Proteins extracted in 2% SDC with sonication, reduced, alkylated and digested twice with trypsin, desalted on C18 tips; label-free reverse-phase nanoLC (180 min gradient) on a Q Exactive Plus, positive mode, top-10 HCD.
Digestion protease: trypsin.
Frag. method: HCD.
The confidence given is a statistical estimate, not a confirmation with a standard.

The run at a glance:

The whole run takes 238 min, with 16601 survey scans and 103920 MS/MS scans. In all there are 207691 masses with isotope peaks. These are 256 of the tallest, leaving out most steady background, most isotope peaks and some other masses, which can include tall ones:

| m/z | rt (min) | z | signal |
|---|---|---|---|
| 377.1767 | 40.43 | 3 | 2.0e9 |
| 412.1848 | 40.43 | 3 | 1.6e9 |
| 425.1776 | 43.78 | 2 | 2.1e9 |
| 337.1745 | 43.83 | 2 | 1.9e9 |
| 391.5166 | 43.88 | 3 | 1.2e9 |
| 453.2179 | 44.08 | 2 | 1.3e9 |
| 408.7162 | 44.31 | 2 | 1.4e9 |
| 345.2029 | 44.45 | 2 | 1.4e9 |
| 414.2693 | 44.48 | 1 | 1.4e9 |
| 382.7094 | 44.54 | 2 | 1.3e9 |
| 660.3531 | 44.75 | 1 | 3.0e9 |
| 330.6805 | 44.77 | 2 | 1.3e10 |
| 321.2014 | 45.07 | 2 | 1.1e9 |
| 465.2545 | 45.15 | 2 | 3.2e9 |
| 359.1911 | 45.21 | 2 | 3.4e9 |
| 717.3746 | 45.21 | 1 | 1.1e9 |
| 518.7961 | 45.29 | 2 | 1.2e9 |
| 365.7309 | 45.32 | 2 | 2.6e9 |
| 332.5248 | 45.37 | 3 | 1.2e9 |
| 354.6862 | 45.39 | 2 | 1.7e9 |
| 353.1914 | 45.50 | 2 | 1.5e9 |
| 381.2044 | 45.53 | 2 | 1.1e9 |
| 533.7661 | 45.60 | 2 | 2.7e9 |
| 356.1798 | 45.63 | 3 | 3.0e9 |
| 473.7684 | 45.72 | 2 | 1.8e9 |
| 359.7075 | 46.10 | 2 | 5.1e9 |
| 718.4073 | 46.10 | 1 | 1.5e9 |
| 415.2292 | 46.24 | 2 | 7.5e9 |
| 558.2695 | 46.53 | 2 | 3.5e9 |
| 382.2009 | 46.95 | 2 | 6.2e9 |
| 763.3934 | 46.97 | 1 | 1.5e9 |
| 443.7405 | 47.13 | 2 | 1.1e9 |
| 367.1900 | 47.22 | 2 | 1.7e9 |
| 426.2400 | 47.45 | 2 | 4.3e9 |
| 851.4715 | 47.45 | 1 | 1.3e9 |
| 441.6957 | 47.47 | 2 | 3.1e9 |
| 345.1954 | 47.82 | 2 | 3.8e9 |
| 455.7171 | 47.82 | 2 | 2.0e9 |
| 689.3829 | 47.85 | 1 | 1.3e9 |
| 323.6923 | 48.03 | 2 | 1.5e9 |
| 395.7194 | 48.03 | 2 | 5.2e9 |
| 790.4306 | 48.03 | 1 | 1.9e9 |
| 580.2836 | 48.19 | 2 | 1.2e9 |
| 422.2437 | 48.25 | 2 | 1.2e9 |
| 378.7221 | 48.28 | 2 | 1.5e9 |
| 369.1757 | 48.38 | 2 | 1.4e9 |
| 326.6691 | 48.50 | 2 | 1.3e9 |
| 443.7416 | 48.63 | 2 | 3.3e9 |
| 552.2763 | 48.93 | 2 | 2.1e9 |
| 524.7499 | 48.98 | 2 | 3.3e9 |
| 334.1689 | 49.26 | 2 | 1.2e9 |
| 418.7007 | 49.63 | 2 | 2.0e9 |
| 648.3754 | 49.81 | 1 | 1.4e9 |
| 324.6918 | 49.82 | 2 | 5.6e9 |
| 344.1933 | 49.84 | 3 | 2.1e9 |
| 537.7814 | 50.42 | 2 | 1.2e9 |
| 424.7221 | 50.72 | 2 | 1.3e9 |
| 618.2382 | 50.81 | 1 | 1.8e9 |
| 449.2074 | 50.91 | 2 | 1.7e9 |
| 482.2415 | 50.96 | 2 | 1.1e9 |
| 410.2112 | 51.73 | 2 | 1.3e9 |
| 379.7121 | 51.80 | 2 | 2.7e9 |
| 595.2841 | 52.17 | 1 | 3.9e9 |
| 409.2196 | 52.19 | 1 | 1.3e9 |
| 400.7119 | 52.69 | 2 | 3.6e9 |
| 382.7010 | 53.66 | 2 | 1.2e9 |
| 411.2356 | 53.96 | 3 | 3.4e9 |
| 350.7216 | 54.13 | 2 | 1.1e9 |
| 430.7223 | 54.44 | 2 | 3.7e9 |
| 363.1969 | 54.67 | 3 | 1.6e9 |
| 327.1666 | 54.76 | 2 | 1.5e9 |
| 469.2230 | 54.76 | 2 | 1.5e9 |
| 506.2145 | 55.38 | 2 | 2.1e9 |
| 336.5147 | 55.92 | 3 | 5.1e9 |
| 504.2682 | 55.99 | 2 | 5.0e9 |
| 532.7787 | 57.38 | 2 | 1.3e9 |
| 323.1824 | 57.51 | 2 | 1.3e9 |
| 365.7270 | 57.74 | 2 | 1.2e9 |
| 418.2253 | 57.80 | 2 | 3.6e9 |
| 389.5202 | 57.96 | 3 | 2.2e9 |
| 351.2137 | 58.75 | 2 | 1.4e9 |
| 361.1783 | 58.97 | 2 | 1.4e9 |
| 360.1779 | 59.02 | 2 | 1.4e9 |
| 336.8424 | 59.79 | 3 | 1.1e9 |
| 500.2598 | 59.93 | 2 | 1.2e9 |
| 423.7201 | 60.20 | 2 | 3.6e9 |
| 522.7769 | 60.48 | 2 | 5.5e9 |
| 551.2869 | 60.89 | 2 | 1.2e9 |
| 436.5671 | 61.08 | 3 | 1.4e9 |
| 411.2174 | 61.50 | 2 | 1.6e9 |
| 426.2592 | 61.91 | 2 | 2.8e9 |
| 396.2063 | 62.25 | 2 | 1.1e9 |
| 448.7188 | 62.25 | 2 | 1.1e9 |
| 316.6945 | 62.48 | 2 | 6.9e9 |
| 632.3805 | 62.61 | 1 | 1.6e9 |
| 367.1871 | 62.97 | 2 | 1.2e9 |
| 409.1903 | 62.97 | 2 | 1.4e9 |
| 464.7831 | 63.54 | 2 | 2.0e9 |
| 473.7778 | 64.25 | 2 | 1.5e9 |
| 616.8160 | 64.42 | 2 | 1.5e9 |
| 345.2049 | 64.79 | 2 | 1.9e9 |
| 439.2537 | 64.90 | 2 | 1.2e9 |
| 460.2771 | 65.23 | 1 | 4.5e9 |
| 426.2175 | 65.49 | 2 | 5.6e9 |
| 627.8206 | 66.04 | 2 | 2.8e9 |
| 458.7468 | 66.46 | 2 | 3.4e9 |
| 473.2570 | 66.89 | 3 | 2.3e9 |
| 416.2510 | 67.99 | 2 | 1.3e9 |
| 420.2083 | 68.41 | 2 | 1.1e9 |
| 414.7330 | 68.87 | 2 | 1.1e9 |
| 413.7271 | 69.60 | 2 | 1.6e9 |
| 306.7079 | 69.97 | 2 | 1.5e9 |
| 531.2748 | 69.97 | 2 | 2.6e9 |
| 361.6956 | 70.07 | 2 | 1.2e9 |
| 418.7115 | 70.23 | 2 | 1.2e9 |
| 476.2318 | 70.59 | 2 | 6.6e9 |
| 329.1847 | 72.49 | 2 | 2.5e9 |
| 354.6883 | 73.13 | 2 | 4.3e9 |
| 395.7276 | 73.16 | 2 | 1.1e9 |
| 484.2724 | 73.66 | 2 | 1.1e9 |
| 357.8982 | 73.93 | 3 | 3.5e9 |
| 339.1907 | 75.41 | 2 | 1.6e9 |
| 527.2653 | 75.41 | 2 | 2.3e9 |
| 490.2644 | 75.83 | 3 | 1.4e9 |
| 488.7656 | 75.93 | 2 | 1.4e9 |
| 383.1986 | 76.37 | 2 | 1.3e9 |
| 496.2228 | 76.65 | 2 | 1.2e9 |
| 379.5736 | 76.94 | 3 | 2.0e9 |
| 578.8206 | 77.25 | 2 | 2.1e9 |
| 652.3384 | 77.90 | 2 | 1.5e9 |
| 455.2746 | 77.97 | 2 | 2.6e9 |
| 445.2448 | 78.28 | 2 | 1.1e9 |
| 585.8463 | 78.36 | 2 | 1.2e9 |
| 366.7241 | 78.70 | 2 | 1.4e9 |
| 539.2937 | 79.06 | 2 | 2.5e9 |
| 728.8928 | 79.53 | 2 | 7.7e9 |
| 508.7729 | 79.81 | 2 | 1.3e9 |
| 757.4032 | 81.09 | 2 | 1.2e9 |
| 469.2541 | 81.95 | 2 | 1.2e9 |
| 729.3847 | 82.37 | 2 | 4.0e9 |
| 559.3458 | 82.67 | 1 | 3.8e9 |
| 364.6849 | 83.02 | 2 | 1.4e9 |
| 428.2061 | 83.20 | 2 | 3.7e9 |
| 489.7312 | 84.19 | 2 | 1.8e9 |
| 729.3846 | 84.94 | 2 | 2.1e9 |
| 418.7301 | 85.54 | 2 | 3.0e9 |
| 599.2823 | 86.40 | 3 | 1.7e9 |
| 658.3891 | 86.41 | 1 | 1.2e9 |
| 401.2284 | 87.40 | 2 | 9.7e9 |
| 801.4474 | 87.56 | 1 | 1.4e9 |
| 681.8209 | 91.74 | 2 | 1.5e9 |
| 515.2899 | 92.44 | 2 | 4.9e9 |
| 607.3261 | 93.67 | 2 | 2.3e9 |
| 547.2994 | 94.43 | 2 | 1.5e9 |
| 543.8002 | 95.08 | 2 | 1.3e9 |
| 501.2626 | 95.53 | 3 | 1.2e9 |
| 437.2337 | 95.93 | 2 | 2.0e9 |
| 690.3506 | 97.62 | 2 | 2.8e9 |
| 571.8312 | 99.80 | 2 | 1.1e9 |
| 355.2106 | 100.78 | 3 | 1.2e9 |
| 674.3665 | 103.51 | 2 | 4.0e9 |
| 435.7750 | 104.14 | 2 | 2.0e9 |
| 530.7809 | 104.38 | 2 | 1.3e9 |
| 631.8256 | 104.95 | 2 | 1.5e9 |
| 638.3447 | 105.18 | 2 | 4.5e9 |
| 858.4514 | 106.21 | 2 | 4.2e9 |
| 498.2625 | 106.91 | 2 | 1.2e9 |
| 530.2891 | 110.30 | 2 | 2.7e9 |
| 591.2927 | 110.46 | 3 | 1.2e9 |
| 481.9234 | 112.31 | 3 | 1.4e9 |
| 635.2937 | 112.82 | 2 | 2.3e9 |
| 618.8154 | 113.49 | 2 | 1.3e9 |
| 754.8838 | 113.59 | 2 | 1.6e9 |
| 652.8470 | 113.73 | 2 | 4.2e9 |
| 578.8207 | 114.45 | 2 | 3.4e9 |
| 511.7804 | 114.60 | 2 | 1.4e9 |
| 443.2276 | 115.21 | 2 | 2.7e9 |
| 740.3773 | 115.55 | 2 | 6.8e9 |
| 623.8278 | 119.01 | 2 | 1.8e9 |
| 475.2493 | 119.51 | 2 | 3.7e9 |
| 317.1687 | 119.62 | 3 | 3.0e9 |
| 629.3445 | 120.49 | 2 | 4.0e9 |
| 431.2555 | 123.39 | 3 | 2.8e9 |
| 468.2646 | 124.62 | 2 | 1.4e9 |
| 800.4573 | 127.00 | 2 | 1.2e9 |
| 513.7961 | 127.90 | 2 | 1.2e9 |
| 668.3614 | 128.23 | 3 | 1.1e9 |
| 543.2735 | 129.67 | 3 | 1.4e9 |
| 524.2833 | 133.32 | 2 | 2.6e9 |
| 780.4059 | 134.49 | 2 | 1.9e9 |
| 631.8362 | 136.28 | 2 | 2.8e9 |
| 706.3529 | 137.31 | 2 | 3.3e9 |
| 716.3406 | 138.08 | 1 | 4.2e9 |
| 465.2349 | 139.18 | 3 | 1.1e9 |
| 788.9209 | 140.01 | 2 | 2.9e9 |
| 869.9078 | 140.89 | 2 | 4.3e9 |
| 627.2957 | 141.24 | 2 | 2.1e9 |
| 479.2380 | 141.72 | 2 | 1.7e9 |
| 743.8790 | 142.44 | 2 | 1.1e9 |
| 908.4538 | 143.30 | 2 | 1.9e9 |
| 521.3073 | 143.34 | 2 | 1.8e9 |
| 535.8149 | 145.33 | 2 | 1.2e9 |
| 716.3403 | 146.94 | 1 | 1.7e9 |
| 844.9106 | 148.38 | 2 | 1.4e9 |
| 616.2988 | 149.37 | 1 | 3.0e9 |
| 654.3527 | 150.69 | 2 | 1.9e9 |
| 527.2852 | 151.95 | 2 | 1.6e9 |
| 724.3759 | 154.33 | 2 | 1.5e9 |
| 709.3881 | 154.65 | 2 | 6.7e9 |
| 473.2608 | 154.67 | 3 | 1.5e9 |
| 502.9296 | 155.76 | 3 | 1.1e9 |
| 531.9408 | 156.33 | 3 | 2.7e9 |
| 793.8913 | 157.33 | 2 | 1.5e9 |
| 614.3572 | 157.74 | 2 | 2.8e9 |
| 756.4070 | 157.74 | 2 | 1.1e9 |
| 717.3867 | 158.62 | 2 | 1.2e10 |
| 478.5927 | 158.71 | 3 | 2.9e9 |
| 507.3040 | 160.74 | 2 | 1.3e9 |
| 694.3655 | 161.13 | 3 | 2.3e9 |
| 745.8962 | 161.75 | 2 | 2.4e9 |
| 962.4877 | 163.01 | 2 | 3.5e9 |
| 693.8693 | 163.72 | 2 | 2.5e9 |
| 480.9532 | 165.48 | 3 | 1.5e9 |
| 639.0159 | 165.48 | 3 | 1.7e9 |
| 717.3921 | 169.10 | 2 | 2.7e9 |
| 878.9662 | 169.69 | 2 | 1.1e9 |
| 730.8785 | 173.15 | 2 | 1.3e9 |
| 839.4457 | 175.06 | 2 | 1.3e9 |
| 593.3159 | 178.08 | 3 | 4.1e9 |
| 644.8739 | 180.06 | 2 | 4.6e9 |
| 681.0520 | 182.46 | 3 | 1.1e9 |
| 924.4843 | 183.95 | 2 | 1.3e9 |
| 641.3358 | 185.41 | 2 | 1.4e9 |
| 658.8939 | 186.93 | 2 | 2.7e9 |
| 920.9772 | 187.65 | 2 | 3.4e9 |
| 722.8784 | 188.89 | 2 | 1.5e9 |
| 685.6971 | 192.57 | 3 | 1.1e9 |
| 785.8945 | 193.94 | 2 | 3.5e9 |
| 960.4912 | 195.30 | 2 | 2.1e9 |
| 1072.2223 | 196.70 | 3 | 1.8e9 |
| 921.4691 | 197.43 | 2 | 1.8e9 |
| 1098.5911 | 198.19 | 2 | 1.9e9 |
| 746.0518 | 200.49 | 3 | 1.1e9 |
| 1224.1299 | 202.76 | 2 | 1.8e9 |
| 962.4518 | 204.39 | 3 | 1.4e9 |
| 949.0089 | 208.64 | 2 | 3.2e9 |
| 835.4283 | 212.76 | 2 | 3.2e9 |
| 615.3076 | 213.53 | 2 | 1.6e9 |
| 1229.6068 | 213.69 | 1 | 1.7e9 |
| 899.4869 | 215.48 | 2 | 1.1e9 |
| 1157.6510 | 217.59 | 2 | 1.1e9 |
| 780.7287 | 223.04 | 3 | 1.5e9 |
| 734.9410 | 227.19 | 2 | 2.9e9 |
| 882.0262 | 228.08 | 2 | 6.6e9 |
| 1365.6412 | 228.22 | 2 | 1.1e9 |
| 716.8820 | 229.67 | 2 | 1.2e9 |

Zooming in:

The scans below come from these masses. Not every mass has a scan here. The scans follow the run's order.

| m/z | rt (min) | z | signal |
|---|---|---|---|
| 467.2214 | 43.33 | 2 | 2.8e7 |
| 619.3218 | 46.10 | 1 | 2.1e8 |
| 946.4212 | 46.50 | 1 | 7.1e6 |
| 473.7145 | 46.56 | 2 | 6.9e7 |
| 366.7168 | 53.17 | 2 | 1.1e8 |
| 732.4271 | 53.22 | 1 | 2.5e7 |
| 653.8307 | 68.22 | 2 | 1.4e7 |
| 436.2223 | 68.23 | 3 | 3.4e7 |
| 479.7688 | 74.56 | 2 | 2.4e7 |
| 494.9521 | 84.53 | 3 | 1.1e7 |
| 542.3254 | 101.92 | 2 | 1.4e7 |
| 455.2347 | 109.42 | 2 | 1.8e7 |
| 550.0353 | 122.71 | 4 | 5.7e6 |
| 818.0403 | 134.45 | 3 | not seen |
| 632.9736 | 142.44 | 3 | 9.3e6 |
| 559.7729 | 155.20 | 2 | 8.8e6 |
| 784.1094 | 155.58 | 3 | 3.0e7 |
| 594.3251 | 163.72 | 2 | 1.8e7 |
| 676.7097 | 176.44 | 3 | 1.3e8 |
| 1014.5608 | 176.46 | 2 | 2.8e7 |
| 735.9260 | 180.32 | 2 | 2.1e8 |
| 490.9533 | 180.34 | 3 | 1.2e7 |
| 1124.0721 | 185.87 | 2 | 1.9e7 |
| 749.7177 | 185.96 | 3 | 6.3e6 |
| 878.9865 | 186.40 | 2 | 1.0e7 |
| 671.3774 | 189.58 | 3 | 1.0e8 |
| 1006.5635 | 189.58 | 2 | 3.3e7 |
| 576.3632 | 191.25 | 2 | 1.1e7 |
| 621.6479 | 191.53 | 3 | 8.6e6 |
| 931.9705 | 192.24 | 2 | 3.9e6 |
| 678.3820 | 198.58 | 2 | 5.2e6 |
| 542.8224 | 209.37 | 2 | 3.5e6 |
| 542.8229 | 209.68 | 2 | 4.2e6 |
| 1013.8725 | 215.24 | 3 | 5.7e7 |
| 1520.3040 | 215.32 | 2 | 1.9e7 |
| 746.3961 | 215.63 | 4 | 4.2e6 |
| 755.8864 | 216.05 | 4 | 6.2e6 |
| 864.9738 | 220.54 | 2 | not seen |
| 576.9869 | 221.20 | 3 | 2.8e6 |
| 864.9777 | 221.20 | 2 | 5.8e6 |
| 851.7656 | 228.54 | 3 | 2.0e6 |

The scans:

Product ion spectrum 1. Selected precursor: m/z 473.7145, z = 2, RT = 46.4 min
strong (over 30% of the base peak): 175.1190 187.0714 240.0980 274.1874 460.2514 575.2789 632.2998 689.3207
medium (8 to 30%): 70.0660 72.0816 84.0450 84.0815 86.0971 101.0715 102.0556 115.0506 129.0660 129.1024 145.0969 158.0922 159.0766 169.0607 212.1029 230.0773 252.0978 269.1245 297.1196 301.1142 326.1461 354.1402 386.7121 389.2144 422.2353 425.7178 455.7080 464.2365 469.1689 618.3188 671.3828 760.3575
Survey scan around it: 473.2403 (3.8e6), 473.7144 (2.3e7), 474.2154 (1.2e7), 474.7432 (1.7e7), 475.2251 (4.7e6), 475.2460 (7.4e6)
Peak identities: 175.1190 y1 +R, 274.1874 y2 +V, 389.2144 y3 +D, 460.2514 y4 +A, 575.2789 y5 +D, 632.2998 y6 +G, 689.3207 y7 +G, 760.3575 y8 +A, 187.0714 b2 +EG, 158.0922 y1-NH3, 169.0607 b2-H2O, 240.0980 b3-H2O, 297.1196 b4-H2O, 354.1402 b5-H2O, 469.1689 b6-H2O, 102.0556 a1, 159.0766 a2, 101.0715 int. GA-CO, 115.0506 int. GG, 129.0660 int. GA, 230.0773 int. GGD, 301.1142 int. AGGD, 72.0816 V immonium, 84.0450 E-H2O immonium
ID: EGAGGDADVR (near certain, 99%)

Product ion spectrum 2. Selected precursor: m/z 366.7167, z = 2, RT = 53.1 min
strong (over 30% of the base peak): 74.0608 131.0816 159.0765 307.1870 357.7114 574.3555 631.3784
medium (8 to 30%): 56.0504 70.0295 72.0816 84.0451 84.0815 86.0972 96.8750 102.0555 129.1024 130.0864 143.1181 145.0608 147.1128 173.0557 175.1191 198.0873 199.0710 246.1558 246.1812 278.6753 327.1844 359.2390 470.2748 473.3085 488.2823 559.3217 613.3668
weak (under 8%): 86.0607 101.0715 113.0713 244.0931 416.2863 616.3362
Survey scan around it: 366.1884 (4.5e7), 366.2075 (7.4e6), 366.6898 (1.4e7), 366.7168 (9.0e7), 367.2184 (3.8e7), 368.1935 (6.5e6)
Peak identities: 147.1128 y1 +K, 246.1812 y2 +V, 416.2863 y4 +GL, 473.3085 y5 +G, 574.3555 y6 +T, 631.3784 y7 +G, 159.0765 b2 +TG, 129.1024 y1-H2O, 130.0864 y1-NH3, 278.6753 y6-H2O^2, 613.3668 y7-H2O, 307.1870 y7-H2O^2, 74.0608 a1, 131.0816 a2, 357.7114 p-H2O^2, 72.0816 V immonium, 84.0815 K-NH3 immonium, 86.0972 L/I immonium
ID: TGTGGLVK (near certain, 99%)

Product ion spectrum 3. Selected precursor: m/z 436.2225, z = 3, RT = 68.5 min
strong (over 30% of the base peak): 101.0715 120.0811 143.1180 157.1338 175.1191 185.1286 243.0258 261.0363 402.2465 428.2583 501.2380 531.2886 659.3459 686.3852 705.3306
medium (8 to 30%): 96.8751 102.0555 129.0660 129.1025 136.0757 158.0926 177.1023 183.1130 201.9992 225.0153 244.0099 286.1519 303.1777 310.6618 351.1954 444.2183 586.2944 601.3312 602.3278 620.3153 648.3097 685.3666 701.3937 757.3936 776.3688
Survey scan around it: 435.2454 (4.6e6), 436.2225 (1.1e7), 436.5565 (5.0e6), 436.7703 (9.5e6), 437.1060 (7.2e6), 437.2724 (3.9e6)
Peak identities: 175.1191 y1 +R, 303.1777 y2 +Q, 402.2465 y3 +V, 531.2886 y4 +E, 602.3278 y5 +A, 659.3459 y6 +G, 158.0926 b3^2 +SRA, 444.2183 b4 +E, 501.2380 b5 +G, 648.3097 b6 +F, 705.3306 b7 +G, 776.3688 b8 +A, 286.1519 y2-NH3, 620.3153 a6, 129.0660 int. GA, 101.0715 Q immonium, 102.0555 E immonium, 120.0811 F immonium
ID: SRAEGFGAEVQR (near certain, 99%)

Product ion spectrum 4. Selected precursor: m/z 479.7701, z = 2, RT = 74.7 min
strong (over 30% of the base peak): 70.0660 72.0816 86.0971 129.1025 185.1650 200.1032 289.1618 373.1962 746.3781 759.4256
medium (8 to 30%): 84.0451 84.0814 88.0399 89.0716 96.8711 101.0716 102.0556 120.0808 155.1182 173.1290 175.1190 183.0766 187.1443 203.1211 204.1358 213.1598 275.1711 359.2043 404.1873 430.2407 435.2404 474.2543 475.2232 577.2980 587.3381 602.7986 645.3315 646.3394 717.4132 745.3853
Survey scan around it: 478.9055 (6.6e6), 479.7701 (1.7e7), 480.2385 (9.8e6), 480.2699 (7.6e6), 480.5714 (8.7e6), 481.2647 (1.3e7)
Peak identities: 175.1190 y1 +R, 645.3315 y5, 746.3781 y6 +T, 213.1598 b2 +VI, 185.1650 a2, 72.0816 V immonium, 84.0451 E-H2O immonium, 86.0971 L/I immonium, 101.0716 Q immonium, 102.0556 E immonium
ID: VITENVQR (likely, 70%) / anything else (long shot, 30%)

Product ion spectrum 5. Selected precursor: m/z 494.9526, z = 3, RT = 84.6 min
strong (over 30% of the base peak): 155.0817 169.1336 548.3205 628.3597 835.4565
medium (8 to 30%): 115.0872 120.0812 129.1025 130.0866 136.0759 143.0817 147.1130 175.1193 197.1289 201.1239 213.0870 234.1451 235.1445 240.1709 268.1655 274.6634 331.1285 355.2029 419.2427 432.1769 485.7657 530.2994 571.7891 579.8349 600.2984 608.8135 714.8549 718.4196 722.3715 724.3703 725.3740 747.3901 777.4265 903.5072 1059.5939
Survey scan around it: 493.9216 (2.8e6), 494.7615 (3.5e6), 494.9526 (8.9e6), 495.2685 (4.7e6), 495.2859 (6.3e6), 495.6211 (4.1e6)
Peak identities: 175.1193 y1 +R, 718.4196 y6, 903.5072 y8 +GQ, 1059.5939 y10 +GV, 530.2994 y10^2, 579.8349 y11^2 +V, 628.3597 y12^2 +P, 419.2427 y12^3
ID: GGIPVGVGQGTTVK[+57.0215]R (long shot, 35%) / anything else (likely, 65%)

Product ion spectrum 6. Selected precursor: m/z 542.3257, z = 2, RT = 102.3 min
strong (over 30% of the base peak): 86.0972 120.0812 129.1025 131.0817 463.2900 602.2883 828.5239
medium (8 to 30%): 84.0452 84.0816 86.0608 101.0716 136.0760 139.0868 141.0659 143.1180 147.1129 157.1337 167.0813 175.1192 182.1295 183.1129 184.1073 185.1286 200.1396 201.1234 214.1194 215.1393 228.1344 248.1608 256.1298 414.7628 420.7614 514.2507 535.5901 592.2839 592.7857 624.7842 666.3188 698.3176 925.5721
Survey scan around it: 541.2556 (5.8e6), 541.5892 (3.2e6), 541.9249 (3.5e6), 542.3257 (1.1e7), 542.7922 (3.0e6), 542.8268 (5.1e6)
Peak identities: 147.1129 y1 +K, 248.1608 y2 +T, 828.5239 y8, 414.7628 y8^2, 925.5721 y9 +P, 463.2900 y9^2, 256.1298 b2 +[+57.0215]-TP, 129.1025 y1-H2O, 131.0817 a1, 228.1344 a2, 215.1393 int. IT, 84.0816 K-NH3 immonium, 86.0972 L/I immonium
ID: [+57.0215]-TPPASVLITK (long shot, 35%) / anything else (likely, 65%)

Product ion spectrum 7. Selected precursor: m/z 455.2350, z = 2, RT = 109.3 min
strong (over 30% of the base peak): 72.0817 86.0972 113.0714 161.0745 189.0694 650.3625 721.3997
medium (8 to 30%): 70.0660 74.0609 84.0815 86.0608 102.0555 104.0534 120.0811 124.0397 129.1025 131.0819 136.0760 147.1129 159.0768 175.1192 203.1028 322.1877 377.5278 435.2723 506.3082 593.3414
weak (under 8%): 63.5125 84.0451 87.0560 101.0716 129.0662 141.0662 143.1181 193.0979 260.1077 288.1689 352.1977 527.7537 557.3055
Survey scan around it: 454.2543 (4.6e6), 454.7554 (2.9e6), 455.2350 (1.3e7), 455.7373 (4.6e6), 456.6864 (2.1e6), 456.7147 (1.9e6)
Peak identities: 175.1192 y1 +R, 322.1877 y2 +F, 435.2723 y3 +I, 506.3082 y4 +A, 593.3414 y5 +S, 650.3625 y6 +G, 721.3997 y7 +A, 189.0694 b2 +GM, 260.1077 b3 +A, 288.1689 y5-H2O^2, 352.1977 y7-H2O^2, 161.0745 a2, 101.0716 int. AG-CO, 129.0662 int. AG, 131.0819 int. SA-CO, 141.0662 int. SA-H2O, 159.0768 int. SA, 86.0972 L/I immonium, 104.0534 M immonium, 120.0811 F immonium
ID: GMAGSAIFR (near certain, 99%)

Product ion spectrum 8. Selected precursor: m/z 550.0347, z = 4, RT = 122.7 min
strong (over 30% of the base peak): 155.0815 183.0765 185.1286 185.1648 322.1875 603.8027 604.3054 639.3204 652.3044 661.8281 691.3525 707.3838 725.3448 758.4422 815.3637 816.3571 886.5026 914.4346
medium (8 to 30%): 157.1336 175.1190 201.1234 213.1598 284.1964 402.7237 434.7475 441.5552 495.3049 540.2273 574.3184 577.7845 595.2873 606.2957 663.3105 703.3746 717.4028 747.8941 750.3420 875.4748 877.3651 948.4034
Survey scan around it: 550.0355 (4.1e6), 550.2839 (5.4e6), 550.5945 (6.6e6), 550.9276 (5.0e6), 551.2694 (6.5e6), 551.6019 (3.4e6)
Peak identities: 175.1190 y1 +R, 322.1875 y2 +F, 663.3105 y5 +PED, 750.3420 y6 +S, 577.7845 y10^2, 661.8281 y12^2 +PA, 441.5552 y12^3, 495.3049 b4, 707.3838 b6 +PD, 402.7237 b7^2 +P, 875.4748 b8 +A
ID: QRPLPDPAPAGPIHSPEDFR (very likely, 90%)

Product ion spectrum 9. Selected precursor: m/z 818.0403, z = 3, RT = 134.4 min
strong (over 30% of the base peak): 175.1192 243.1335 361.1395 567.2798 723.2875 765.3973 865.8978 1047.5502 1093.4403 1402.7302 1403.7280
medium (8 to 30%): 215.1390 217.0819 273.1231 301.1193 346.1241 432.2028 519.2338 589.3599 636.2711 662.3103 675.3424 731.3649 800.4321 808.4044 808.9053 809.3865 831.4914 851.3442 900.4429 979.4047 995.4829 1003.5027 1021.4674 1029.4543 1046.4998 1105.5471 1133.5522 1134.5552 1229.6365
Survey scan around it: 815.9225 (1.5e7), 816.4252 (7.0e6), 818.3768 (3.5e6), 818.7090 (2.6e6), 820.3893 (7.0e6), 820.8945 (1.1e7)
Peak identities: 175.1192 y1 +R, 432.2028 y3 +PC[+57.0215], 519.2338 y4 +S, 723.2875 y6 +GM[+15.9949], 851.3442 y7 +Q, 979.4047 y8 +Q, 1093.4403 y9 +N, 243.1335 b2 +IE, 731.3649 b6, 1029.4543 y9-CH4SO, 215.1390 a2
ID: IEEPYVGQAC[+57.0215]LVNQQGM[+15.9949]SPC[+57.0215]R (very likely, 90%)

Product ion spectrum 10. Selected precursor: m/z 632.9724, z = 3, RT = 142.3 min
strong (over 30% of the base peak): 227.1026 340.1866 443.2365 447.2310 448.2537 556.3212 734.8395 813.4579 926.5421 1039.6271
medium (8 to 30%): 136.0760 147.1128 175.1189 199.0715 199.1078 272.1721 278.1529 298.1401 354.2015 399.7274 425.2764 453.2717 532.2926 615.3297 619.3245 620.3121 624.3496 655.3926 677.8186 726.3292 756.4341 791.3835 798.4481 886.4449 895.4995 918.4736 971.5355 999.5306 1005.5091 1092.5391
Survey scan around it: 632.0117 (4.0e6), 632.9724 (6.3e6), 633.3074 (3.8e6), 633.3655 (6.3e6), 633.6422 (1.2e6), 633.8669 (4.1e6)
Peak identities: 147.1128 y1 +K, 532.2926 y4 +PC[+57.0215]K, 619.3245 y5 +S, 918.4736 y8 +GEL, 1005.5091 y9 +S, 1092.5391 y10 +S, 620.3121 y11^2 +F, 677.8186 y12^2 +D, 734.8395 y13^2 +N, 791.3835 y14^2 +L, 726.3292 y13-NH3^2, 199.0715 b2-H2O, 298.1401 b3-H2O
ID: ESVLNDFSSGELSPC[+57.0215]KK (near certain, 99%)

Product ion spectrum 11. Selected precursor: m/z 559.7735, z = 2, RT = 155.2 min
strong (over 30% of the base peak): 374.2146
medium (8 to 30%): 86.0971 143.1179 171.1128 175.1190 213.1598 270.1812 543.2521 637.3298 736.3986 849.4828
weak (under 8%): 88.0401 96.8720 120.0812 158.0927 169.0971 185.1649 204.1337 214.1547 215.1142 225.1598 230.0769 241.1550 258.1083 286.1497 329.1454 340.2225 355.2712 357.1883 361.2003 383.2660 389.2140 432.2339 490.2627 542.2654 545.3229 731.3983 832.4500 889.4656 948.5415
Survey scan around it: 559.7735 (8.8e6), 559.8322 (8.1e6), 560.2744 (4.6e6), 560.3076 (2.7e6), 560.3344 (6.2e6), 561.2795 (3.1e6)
Peak identities: 175.1190 y1 +R, 361.2003 y2 +W, 432.2339 y3 +A, 545.3229 y4 +I, 731.3983 y5 +W, 832.4500 y6 +T, 889.4656 y7 +G, 230.0769 b2 +ND, 158.0927 y1-NH3, 86.0971 L/I immonium, 88.0401 D immonium
ID: NDGTWIAWR (near certain, 99%)
Probably mixed in: GLVLVFTGQGK, 2+, precursor 559.83. Ions: 171.1128 b2, 204.1337 y2, 270.1812 b3, 383.2660 b4, 389.2140 y4, 490.2627 y5, 637.3298 y6, 736.3986 y7, 849.4828 y8

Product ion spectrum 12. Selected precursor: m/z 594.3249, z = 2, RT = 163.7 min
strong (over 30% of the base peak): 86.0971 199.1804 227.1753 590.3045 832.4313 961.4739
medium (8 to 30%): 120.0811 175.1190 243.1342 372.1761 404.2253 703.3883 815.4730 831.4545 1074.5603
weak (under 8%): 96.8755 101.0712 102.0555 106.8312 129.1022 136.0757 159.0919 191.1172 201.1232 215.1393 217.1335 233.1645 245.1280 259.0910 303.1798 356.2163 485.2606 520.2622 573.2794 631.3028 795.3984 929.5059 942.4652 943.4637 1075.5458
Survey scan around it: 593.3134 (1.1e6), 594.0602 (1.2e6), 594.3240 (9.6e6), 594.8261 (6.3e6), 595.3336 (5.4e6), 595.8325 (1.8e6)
Peak identities: 175.1190 y1 +R, 303.1798 y2 +Q, 404.2253 y3 +T, 590.3045 y4 +W, 703.3883 y5 +L, 832.4313 y6 +E, 961.4739 y7 +E, 1074.5603 y8 +L, 227.1753 b2 +LL, 356.2163 b3 +E, 485.2606 b4 +E, 573.2794 y4-NH3, 943.4637 y7-H2O, 199.1804 a2, 215.1393 int. LE-CO, 243.1342 int. LE, 259.0910 int. EE, 372.1761 int. LEE, 86.0971 L/I immonium, 101.0712 Q immonium, 102.0555 E immonium, 159.0919 W immonium
ID: LLEELWTQR (near certain, 99%)

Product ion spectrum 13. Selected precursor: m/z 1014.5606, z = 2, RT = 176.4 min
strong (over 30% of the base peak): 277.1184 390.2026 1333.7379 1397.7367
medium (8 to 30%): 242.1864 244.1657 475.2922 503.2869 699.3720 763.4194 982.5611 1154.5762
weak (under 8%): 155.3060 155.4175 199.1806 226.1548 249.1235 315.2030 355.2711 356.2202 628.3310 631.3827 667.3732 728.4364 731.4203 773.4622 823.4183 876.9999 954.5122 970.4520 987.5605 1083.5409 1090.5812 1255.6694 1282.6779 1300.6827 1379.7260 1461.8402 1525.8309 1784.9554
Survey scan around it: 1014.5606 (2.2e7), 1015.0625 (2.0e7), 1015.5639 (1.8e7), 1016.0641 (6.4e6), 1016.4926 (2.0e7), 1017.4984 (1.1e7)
Peak identities: 244.1657 y2 +PK, 315.2030 y3 +A, 773.4622 y7, 987.5605 y9 +VD, 1300.6827 y12 +PTD, 1397.7367 y13 +P, 699.3720 y13^2, 1525.8309 y14 +K, 763.4194 y14^2, 277.1184 b2 +FE, 390.2026 b3 +L, 503.2869 b4 +I, 631.3827 b5 +K, 728.4364 b6 +P, 1255.6694 b11, 628.3310 b11^2, 1784.9554 b16, 226.1548 y2-H2O, 1282.6779 y12-H2O, 1333.7379 y13-CH4SO, 1379.7260 y13-H2O, 667.3732 y13-CH4SO^2, 1461.8402 y14-CH4SO, 731.4203 y14-CH4SO^2, 249.1235 a2, 475.2922 a4, 982.5611 p-CH4SO^2, 242.1864 int. IK, 355.2711 int. LIK, 356.2202 int. ELI
ID: FELIKPPTDVDVVM[+15.9949]IAPK (near certain, 99%)

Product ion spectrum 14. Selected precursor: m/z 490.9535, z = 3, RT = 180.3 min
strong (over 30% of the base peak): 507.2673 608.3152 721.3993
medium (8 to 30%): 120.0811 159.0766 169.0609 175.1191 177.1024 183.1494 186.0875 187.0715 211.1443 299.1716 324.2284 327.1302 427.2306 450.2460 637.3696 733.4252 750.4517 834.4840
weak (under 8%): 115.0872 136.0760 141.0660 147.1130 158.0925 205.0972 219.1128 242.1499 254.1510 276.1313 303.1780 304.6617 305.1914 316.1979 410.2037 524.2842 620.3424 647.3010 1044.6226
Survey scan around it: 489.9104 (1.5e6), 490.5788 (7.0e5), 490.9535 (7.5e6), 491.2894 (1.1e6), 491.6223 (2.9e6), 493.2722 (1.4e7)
Peak identities: 175.1191 y1 +R, 303.1780 y2 +Q, 450.2460 y3 +F, 507.2673 y4 +G, 608.3152 y5 +T, 304.6617 y5^2, 721.3993 y6 +I, 834.4840 y7 +L, 1044.6226 y9 +PL, 186.0875 b2 +AN, 299.1716 b3 +L, 427.2306 b4 +Q, 524.2842 b5 +P, 637.3696 b6 +L, 750.4517 b7 +L, 169.0609 b2-NH3, 410.2037 b4-NH3, 620.3424 b6-NH3, 733.4252 b7-NH3, 158.0925 a2, 141.0660 int. TG-H2O, 159.0766 int. TG, 177.1024 int. GF-CO, 183.1494 int. PL-CO, 205.0972 int. GF, 211.1443 int. PL, 242.1499 int. LQ, 324.2284 int. PLL, 120.0811 F immonium
ID: ANLQPLLITGFQR (near certain, 99%)

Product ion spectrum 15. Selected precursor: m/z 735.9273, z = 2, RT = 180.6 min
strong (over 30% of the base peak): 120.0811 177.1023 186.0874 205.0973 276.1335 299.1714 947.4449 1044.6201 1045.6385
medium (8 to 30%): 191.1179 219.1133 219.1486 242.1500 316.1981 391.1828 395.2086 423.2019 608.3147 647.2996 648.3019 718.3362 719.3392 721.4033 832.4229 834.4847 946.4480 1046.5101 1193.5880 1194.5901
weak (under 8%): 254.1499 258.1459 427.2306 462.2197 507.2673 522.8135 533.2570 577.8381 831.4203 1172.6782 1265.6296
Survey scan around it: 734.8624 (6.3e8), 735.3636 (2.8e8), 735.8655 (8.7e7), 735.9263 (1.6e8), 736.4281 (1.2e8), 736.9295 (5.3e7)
The same neutral mass as scan 14, at another charge and at about the same time. Recurring here: scan 14's b2, b3, b4, y4, y5, y6, y7 and y9.
Peak identities: 507.2673 y4, 608.3147 y5 +T, 721.4033 y6 +I, 834.4847 y7 +L, 1044.6201 y9 +PL, 522.8135 y9^2, 1172.6782 y10 +Q, 186.0874 b2 +AN, 299.1714 b3 +L, 427.2306 b4 +Q, 577.8381 y10-H2O^2, 120.0811 F immonium
ID: ANLQPLLITGFQR (near certain, 99%)
Probably mixed in: GFAFVDLANAADEK, 2+, precursor 734.36. Ions: 205.0973 b2, 276.1335 b3, 391.1828 y3, 423.2019 b4, 462.2197 y4, 533.2570 y5, 647.2996 y6, 718.3362 y7, 831.4203 y8, 946.4480 y9

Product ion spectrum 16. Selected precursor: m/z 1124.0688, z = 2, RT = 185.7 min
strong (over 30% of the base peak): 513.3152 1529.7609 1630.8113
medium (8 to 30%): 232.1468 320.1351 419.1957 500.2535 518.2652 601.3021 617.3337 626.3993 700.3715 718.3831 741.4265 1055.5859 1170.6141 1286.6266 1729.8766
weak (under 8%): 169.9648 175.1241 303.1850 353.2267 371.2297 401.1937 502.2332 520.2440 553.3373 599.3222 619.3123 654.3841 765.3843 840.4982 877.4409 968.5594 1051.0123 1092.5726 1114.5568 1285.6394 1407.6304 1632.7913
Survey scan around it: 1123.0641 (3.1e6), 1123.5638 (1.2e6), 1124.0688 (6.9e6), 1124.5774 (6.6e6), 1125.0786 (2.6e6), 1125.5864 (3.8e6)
Peak identities: 513.3152 y5, 626.3993 y6 +L, 741.4265 y7 +D, 840.4982 y8 +V, 968.5594 y10 +GA, 1055.5859 y11 +S, 1170.6141 y12 +D, 1285.6394 y13 +D, 1529.7609 y15 +PF, 765.3843 y15^2, 1630.8113 y16 +T, 1729.8766 y17 +V, 371.2297 b4, 518.2652 b5 +M[+15.9949], 617.3337 b6 +V, 718.3831 b7 +T, 500.2535 b5-H2O, 553.3373 b6-CH4SO, 599.3222 b6-H2O, 654.3841 b7-CH4SO, 700.3715 b7-H2O, 419.1957 int. VTAM[+15.9949]
ID: VVTAM[+15.9949]VTPFDDSGAVDLPLAGR (near certain, 99%)

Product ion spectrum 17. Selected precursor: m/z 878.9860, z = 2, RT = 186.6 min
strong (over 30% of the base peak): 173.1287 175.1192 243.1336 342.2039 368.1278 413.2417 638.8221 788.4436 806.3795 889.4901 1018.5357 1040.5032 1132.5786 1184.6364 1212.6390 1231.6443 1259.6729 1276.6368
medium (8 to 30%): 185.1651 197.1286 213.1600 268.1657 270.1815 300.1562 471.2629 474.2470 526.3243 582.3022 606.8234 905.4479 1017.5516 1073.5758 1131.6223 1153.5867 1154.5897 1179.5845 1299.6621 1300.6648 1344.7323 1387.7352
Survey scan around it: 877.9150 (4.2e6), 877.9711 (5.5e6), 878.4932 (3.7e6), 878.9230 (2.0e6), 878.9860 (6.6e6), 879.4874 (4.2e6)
Peak identities: 175.1192 y1 +R, 788.4436 y7, 889.4901 y8 +T, 1017.5516 y9 +Q, 1132.5786 y10 +D, 1231.6443 y11 +V, 1344.7323 y12 +L, 243.1336 b2 +LE, 342.2039 b3 +V, 413.2417 b4 +A, 526.3243 b5 +L, 268.1657 int. PVA, 300.1562 int. EVA
ID: LEVALVDQTPVAQAFR (near certain, 99%)

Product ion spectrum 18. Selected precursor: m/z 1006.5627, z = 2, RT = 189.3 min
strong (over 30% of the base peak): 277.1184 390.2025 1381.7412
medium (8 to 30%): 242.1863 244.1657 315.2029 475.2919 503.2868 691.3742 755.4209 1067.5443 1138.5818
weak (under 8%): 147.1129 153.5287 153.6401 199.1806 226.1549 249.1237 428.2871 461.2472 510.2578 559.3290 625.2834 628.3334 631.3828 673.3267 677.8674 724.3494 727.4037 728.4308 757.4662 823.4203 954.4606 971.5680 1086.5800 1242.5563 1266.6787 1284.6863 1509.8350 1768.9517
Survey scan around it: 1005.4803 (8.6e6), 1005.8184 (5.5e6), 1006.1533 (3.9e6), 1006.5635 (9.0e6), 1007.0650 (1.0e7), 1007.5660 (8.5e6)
Compared with scan 13, the neutral mass is about 16.00 Da lighter. Recurring here: scan 13's b2, b3, b4, b5, b6, b11^2, y2 and y3. Shifted by that mass: scan 13's b16 to 1768.9517, y7 to 757.4662, y9 to 971.5680, y12 to 1284.6863, y13 to 1381.7412.
Peak identities: 147.1129 y1 +K, 244.1657 y2 +P, 315.2029 y3 +A, 428.2871 y4 +I, 559.3290 y5 +M, 757.4662 y7 +VV, 971.5680 y9 +VD, 1086.5800 y10 +D, 1284.6863 y12 +PT, 1381.7412 y13 +P, 691.3742 y13^2, 1509.8350 y14 +K, 755.4209 y14^2, 277.1184 b2 +FE, 390.2025 b3 +L, 503.2868 b4 +I, 631.3828 b5 +K, 728.4308 b6 +P, 628.3334 b11^2, 677.8674 b12^2 +V, 727.4037 b13^2 +V, 1768.9517 b16 +MIA, 226.1549 y2-H2O, 1266.6787 y12-H2O, 249.1237 a2, 475.2919 a4, 242.1863 int. IK, 510.2578 int. PPTDV, 625.2834 int. PPTDVD
ID: FELIKPPTDVDVVMIAPK (near certain, 99%)

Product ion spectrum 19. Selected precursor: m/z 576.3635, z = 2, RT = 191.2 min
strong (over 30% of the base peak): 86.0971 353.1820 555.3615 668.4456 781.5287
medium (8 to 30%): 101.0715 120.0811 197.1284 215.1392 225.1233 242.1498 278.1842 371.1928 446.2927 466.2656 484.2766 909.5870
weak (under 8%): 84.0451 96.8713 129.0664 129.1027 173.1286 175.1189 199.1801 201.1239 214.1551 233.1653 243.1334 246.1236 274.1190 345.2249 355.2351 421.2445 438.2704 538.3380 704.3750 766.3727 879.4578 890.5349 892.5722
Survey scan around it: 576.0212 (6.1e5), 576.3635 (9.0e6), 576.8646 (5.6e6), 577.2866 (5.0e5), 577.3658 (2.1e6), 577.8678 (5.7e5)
Peak identities: 175.1189 y1 +R, 345.2249 y3 +GI, 555.3615 y5 +PL, 278.1842 y5^2, 668.4456 y6 +L, 781.5287 y7 +L, 909.5870 y8 +Q, 243.1334 b2 +EL, 371.1928 b3 +Q, 484.2766 b4 +L, 538.3380 y5-NH3, 225.1233 b2-H2O, 353.1820 b3-H2O, 466.2656 b4-H2O, 215.1392 a2, 214.1551 int. LQ-CO, 242.1498 int. LQ, 355.2351 int. LQL, 84.0451 E-H2O immonium, 86.0971 L/I immonium, 101.0715 Q immonium
ID: ELQLLPLGIR (near certain, 99%)

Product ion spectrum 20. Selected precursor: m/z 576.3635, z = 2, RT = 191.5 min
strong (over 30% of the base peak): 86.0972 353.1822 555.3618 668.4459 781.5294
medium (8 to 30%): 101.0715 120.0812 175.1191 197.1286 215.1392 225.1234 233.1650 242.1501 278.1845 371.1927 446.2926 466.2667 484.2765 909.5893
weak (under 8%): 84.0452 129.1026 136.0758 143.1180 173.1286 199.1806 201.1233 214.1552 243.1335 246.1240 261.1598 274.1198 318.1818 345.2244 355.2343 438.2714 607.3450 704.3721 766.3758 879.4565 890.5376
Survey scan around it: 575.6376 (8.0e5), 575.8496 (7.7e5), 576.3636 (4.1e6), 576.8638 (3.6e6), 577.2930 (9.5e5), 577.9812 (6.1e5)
The same precursor as scan 19 and at about the same time. The peaks in common include scan 19's b4, y1, y3, y5, y5^2, y6, y7 and y8.
Peak identities: 175.1191 y1 +R, 345.2244 y3 +GI, 555.3618 y5 +PL, 278.1845 y5^2, 668.4459 y6 +L, 781.5294 y7 +L, 909.5893 y8 +Q, 243.1335 b2 +EL, 371.1927 b3 +Q, 484.2765 b4 +L, 225.1234 b2-H2O, 353.1822 b3-H2O, 466.2667 b4-H2O, 215.1392 a2, 214.1552 int. LQ-CO, 242.1501 int. LQ, 355.2343 int. LQL, 84.0452 E-H2O immonium, 86.0972 L/I immonium, 101.0715 Q immonium
ID: ELQLLPLGIR (near certain, 99%)

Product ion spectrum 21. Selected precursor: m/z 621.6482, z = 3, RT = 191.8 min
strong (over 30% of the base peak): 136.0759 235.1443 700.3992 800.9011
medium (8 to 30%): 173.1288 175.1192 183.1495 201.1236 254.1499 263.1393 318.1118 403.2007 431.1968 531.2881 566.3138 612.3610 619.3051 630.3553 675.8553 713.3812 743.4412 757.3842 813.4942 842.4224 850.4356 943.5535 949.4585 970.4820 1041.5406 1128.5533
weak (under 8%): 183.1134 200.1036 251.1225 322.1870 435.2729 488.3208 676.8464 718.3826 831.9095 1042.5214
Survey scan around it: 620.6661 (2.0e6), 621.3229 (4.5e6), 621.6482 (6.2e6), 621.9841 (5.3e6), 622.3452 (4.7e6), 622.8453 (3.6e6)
Peak identities: 175.1192 y1 +R, 619.3051 y5, 949.4585 y9, 831.9095 y15^2, 201.1236 b2 +LS, 183.1134 b2-H2O, 173.1288 a2
ID: LSPPMQFLSGSVEESVR (very likely, 90%)

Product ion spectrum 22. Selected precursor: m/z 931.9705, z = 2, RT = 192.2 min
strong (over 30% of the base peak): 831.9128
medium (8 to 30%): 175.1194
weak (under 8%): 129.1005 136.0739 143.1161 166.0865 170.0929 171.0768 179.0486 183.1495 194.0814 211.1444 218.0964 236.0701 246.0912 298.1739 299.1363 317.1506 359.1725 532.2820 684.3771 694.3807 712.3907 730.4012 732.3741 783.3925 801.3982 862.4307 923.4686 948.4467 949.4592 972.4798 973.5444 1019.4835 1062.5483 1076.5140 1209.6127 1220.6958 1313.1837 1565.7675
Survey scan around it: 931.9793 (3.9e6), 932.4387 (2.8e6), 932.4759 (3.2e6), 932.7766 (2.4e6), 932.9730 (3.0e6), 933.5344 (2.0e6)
The same neutral mass as scan 21, in a different charge state and at about the same time. Shared peaks include scan 21's y1, y9 and y15^2.
Peak identities: 175.1194 y1 +R, 862.4307 y8, 949.4592 y9 +S, 1062.5483 y10 +L, 1209.6127 y11 +F, 1565.7675 y14 +PMQ, 783.3925 y14^2, 831.9128 y15^2 +P, 298.1739 b3 +LSP, 801.3982 b7
ID: LSPPMQFLSGSVEESVR (very likely, 90%)

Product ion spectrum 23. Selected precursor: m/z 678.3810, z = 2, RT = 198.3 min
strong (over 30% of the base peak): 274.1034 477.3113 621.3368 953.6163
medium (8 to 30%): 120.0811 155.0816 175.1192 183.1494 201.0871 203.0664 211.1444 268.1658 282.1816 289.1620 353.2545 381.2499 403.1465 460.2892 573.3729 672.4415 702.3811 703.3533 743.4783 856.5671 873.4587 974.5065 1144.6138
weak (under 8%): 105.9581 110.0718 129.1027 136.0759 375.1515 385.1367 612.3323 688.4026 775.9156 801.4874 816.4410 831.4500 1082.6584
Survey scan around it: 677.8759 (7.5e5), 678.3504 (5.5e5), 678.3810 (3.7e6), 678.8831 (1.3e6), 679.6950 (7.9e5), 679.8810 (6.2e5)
Peak identities: 175.1192 y1 +R, 460.2892 y4 +TAL, 573.3729 y5 +L, 672.4415 y6 +V, 743.4783 y7 +A, 856.5671 y8 +L, 953.6163 y9 +P, 477.3113 y9^2, 1082.6584 y10 +E, 203.0664 b2 +SD, 274.1034 b3 +A, 403.1465 b4 +E, 385.1367 b4-H2O, 375.1515 a4, 183.1494 int. PL-CO, 201.0871 int. AE, 211.1444 int. PL, 282.1816 int. PLA, 381.2499 int. PLAV
ID: SDAEPLAVLTALR (near certain, 99%)

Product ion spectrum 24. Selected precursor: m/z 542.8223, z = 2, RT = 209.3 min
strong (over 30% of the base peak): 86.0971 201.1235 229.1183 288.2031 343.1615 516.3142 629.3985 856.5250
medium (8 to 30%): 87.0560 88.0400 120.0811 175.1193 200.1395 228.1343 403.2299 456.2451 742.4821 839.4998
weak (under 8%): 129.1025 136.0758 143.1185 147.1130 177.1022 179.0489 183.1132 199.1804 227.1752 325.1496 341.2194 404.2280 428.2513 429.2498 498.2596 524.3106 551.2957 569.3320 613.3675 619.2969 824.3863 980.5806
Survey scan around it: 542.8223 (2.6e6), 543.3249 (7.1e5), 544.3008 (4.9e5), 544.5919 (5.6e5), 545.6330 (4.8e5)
Peak identities: 175.1193 y1 +R, 288.2031 y2 +L, 403.2299 y3 +D, 516.3142 y4 +L, 629.3985 y5 +L, 742.4821 y6 +L, 856.5250 y7 +N, 229.1183 b2 +DL, 343.1615 b3 +N, 456.2451 b4 +L, 569.3320 b5 +L, 839.4998 y7-NH3, 325.1496 b3-H2O, 88.0400 a1, 201.1235 a2, 428.2513 a4, 199.1804 int. LL-CO, 200.1395 int. LN-CO, 227.1752 int. LL, 228.1343 int. LN, 341.2194 int. LNL, 86.0971 L/I immonium, 87.0560 N immonium
ID: DLNLLLDLR (near certain, 99%)

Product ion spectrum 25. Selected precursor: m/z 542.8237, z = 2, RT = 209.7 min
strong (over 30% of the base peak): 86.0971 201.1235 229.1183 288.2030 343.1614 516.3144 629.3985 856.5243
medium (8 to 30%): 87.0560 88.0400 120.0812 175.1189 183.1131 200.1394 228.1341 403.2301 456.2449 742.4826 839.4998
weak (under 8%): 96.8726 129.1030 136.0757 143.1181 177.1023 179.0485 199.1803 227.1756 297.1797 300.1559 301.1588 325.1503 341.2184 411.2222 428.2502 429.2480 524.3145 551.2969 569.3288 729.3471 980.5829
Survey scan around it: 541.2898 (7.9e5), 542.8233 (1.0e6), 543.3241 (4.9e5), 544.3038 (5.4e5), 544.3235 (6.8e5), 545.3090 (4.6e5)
Same precursor as scan 24 and at about the same time. Shared peaks include that scan's b5, y1, y2, y3, y4, y5, y6 and y7.
Peak identities: 175.1189 y1 +R, 288.2030 y2 +L, 403.2301 y3 +D, 516.3144 y4 +L, 629.3985 y5 +L, 742.4826 y6 +L, 856.5243 y7 +N, 229.1183 b2 +DL, 343.1614 b3 +N, 456.2449 b4 +L, 569.3288 b5 +L, 839.4998 y7-NH3, 325.1503 b3-H2O, 88.0400 a1, 201.1235 a2, 428.2502 a4, 199.1803 int. LL-CO, 200.1394 int. LN-CO, 227.1756 int. LL, 228.1341 int. LN, 341.2184 int. LNL, 86.0971 L/I immonium, 87.0560 N immonium
ID: DLNLLLDLR (near certain, 99%)

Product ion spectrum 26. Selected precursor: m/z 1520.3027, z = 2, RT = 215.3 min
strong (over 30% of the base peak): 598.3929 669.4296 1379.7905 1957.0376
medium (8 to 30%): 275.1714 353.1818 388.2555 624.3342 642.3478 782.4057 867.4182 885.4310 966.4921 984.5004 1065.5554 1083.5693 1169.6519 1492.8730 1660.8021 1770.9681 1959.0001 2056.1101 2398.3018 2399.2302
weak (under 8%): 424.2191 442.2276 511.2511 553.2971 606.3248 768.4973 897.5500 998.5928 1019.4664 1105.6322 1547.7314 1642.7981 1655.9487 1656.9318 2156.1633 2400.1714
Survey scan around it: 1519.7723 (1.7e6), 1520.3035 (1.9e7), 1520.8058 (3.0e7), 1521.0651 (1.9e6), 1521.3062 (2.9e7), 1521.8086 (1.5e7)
Peak identities: nothing assigned
ID: unassigned

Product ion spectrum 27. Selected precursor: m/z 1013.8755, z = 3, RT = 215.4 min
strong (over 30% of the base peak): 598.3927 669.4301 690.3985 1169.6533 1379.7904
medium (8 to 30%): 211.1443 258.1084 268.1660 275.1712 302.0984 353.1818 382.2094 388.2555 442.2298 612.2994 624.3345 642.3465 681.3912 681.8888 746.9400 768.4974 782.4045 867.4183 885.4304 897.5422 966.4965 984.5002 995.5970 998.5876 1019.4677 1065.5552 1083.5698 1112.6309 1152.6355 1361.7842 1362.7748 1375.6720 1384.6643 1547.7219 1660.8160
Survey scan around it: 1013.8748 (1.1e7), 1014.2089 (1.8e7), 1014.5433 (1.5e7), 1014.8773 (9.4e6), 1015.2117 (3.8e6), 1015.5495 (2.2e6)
Peak identities: nothing assigned
ID: unidentified

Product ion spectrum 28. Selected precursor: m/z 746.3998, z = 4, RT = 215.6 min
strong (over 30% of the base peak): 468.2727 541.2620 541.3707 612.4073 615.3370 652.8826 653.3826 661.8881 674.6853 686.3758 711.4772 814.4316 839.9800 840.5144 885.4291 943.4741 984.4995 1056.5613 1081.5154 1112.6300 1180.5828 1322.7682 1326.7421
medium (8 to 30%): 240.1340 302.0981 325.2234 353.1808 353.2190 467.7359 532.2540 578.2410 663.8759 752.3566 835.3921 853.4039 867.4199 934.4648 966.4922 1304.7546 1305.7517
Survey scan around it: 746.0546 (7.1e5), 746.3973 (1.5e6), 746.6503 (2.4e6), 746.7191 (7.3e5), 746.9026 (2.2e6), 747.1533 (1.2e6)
Peak identities: 541.3707 y5, 612.4073 y6 +A, 711.4772 y7 +V, 840.5144 y8 +E, 1112.6300 y11 +GNT, 1322.7682 y13 +PL, 661.8881 y13^2, 885.4291 b9, 984.4995 b10 +V, 1304.7546 y13-H2O, 1305.7517 y13-NH3, 652.8826 y13-H2O^2, 353.1808 b3-H2O, 867.4199 b9-H2O, 966.4922 b10-H2O, 302.0981 int. GED, 653.3826 y13-H2O^2 M+1
ID: EQLASLGGEVVGEDYLPLGNTEVAPIIAK (very likely, 90%)
Probably mixed in: VDHDTLATVEVIEQAFGHVR, 3+, precursor 746.05. Ions: 615.3370 y5, 686.3758 y6, 752.3566 b7, 814.4316 y7, 853.4039 b8, 943.4741 y8, 1056.5613 y9, 1081.5154 b10, 1180.5828 b11

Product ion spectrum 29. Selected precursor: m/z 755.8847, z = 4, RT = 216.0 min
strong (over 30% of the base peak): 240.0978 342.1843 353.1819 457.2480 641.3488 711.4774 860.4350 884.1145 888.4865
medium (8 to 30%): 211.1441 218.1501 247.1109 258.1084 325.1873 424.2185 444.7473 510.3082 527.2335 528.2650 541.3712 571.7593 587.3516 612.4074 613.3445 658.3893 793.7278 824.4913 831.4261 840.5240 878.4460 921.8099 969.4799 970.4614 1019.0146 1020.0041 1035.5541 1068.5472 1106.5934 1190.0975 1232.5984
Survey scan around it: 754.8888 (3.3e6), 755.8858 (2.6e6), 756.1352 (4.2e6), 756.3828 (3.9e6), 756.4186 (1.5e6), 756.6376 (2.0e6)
Peak identities: 218.1501 y2 +AK, 541.3712 y5 +PII, 612.4074 y6 +A, 711.4774 y7 +V, 840.5240 y8 +E, 969.4799 y18^2, 1019.0146 y19^2 +V, 1068.5472 y20^2 +V, 1190.0975 y23^2 +GGE, 258.1084 b2 +EQ, 240.0978 b2-H2O, 353.1819 b3-H2O, 424.2185 b4-H2O
ID: EQLASLGGEVVGEDYLPLGNTEVAPIIAK, carrying a calcium ion in place of two protons (+37.947 Da) at an undetermined site (toss-up, 40%) / anything else (toss-up, 60%)

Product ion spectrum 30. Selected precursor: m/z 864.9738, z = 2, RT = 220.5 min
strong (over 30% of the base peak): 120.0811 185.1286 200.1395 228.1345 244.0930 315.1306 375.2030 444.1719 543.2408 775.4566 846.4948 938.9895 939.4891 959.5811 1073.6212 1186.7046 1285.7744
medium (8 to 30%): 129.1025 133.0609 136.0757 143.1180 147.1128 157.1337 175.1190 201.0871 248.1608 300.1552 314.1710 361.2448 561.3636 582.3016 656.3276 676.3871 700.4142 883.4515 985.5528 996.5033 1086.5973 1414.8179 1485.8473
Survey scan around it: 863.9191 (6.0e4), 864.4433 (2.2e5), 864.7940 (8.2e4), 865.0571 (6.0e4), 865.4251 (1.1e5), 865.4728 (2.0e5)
Peak identities: 147.1128 y1 +K, 248.1608 y2 +T, 361.2448 y3 +I, 561.3636 y5 +SI, 676.3871 y6 +D, 775.4566 y7 +V, 846.4948 y8 +A, 959.5811 y9 +L, 1073.6212 y10 +N, 1186.7046 y11 +L, 1285.7744 y12 +V, 1414.8179 y13 +E, 1485.8473 y14 +A, 244.0930 b2 +DQ, 315.1306 b3 +A, 444.1719 b4 +E, 543.2408 b5 +V, 656.3276 b6 +L, 883.4515 b8 +NL, 129.1025 y1-H2O, 157.1337 int. LA-CO, 185.1286 int. LA, 200.1395 int. LN-CO, 201.0871 int. AE, 228.1345 int. LN, 300.1552 int. AEV
ID: DQAEVLNLAVDSIITK (near certain, 99%)

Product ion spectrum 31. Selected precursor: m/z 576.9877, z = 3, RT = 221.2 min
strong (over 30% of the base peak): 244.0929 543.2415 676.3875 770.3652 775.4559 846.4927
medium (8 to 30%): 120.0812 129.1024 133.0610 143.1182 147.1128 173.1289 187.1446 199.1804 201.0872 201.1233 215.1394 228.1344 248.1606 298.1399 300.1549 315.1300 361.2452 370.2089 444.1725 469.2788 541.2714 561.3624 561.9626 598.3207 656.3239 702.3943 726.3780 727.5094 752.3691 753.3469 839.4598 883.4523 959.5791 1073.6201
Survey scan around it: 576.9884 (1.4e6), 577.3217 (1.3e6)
The same neutral mass as scan 30, at another charge. Recurring here: scan 30's y2, y3, y5, y6, y7, y8, y9 and y10.
Peak identities: 147.1128 y1 +K, 248.1606 y2 +T, 361.2452 y3 +I, 561.3624 y5 +SI, 676.3875 y6 +D, 775.4559 y7 +V, 846.4927 y8 +A, 959.5791 y9 +L, 1073.6201 y10 +N, 244.0929 b2 +DQ, 315.1300 b3 +A, 444.1725 b4 +E, 543.2415 b5 +V, 656.3239 b6 +L, 770.3652 b7 +N, 883.4523 b8 +L, 129.1024 y1-H2O, 753.3469 b7-NH3, 173.1289 int. SI-CO, 187.1446 int. IT-CO, 201.0872 int. AE, 201.1233 int. SI, 215.1394 int. IT, 228.1344 int. LN, 300.1549 int. AEV
ID: DQAEVLNLAVDSIITK (near certain, 99%)

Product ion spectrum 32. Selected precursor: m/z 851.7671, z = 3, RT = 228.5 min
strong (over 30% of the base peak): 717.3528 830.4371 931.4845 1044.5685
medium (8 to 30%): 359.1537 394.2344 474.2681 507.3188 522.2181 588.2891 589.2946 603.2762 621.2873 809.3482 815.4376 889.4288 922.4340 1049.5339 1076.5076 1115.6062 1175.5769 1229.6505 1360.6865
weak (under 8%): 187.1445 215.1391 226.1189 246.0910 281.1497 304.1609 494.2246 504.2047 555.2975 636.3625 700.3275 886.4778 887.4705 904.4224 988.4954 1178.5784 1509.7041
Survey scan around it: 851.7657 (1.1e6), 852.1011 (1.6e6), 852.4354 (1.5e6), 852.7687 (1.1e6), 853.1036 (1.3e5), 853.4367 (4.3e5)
Peak identities: 304.1609 y2 +ER, 474.2681 y4 +GL, 589.2946 y5 +D, 717.3528 y6 +Q, 830.4371 y7 +L, 931.4845 y8 +T, 1044.5685 y9 +I, 1115.6062 y10 +A, 1229.6505 y11 +N, 1360.6865 y12 +M, 359.1537 b4, 522.2181 b5 +Y, 621.2873 b6 +V, 809.3482 b8 +GM, 922.4340 b9 +L, 1509.7041 b15, 700.3275 y6-NH3, 226.1189 b3-H2O, 504.2047 b5-H2O, 603.2762 b6-H2O, 904.4224 b9-H2O, 1076.5076 b11-H2O, 1175.5769 b12-H2O, 494.2246 a5, 187.1445 int. IT-CO, 215.1391 int. IT, 246.0910 int. MN
ID: ATADYVGMLATVMNAITLQDGLER (very likely, 90%)

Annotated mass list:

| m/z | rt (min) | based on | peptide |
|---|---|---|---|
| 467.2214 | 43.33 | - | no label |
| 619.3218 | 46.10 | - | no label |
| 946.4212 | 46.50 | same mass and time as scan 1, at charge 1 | EGAGGDADVR |
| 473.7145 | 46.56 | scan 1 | EGAGGDADVR |
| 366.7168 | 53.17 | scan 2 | TGTGGLVK |
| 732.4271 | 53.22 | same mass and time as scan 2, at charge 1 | TGTGGLVK |
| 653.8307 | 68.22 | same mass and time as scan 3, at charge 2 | SRAEGFGAEVQR |
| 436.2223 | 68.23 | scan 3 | SRAEGFGAEVQR |
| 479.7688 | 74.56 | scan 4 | VITENVQR (uncertain) |
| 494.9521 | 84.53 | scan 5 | GGIPVGVGQGTTVK[+57.0215]R (only a guess) |
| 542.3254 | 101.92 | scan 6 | [+57.0215]-TPPASVLITK (only a guess) |
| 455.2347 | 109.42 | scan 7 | GMAGSAIFR |
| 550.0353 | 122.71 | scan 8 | QRPLPDPAPAGPIHSPEDFR |
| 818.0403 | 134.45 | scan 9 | IEEPYVGQAC[+57.0215]LVNQQGM[+15.9949]SPC[+57.0215]R |
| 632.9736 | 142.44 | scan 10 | ESVLNDFSSGELSPC[+57.0215]KK |
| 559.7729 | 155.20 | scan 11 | NDGTWIAWR |
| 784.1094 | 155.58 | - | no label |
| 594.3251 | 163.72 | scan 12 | LLEELWTQR |
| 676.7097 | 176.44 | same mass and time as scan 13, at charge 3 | FELIKPPTDVDVVM[+15.9949]IAPK |
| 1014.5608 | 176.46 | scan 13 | FELIKPPTDVDVVM[+15.9949]IAPK |
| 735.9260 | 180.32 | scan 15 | ANLQPLLITGFQR |
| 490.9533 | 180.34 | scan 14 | ANLQPLLITGFQR |
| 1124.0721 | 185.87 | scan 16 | VVTAM[+15.9949]VTPFDDSGAVDLPLAGR |
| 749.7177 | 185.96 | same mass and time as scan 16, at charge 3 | VVTAM[+15.9949]VTPFDDSGAVDLPLAGR |
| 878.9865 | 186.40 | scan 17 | LEVALVDQTPVAQAFR |
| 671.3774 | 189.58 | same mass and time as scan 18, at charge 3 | FELIKPPTDVDVVMIAPK |
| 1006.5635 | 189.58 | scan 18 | FELIKPPTDVDVVMIAPK |
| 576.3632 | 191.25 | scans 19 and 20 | ELQLLPLGIR |
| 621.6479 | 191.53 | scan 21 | LSPPMQFLSGSVEESVR |
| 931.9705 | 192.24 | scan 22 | LSPPMQFLSGSVEESVR |
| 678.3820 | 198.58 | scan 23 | SDAEPLAVLTALR |
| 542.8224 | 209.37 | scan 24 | DLNLLLDLR |
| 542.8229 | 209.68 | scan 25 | DLNLLLDLR |
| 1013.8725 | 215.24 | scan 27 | no label |
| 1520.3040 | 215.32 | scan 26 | no label |
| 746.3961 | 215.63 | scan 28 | EQLASLGGEVVGEDYLPLGNTEVAPIIAK |
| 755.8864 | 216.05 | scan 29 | EQLASLGGEVVGEDYLPLGNTEVAPIIAK + a calcium ion in place of two protons (+37.947 Da) (site open) (only a guess) |
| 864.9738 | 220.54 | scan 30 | DQAEVLNLAVDSIITK |
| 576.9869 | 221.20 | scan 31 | DQAEVLNLAVDSIITK |
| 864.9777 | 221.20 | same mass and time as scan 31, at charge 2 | DQAEVLNLAVDSIITK |
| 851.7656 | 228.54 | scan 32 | ATADYVGMLATVMNAITLQDGLER |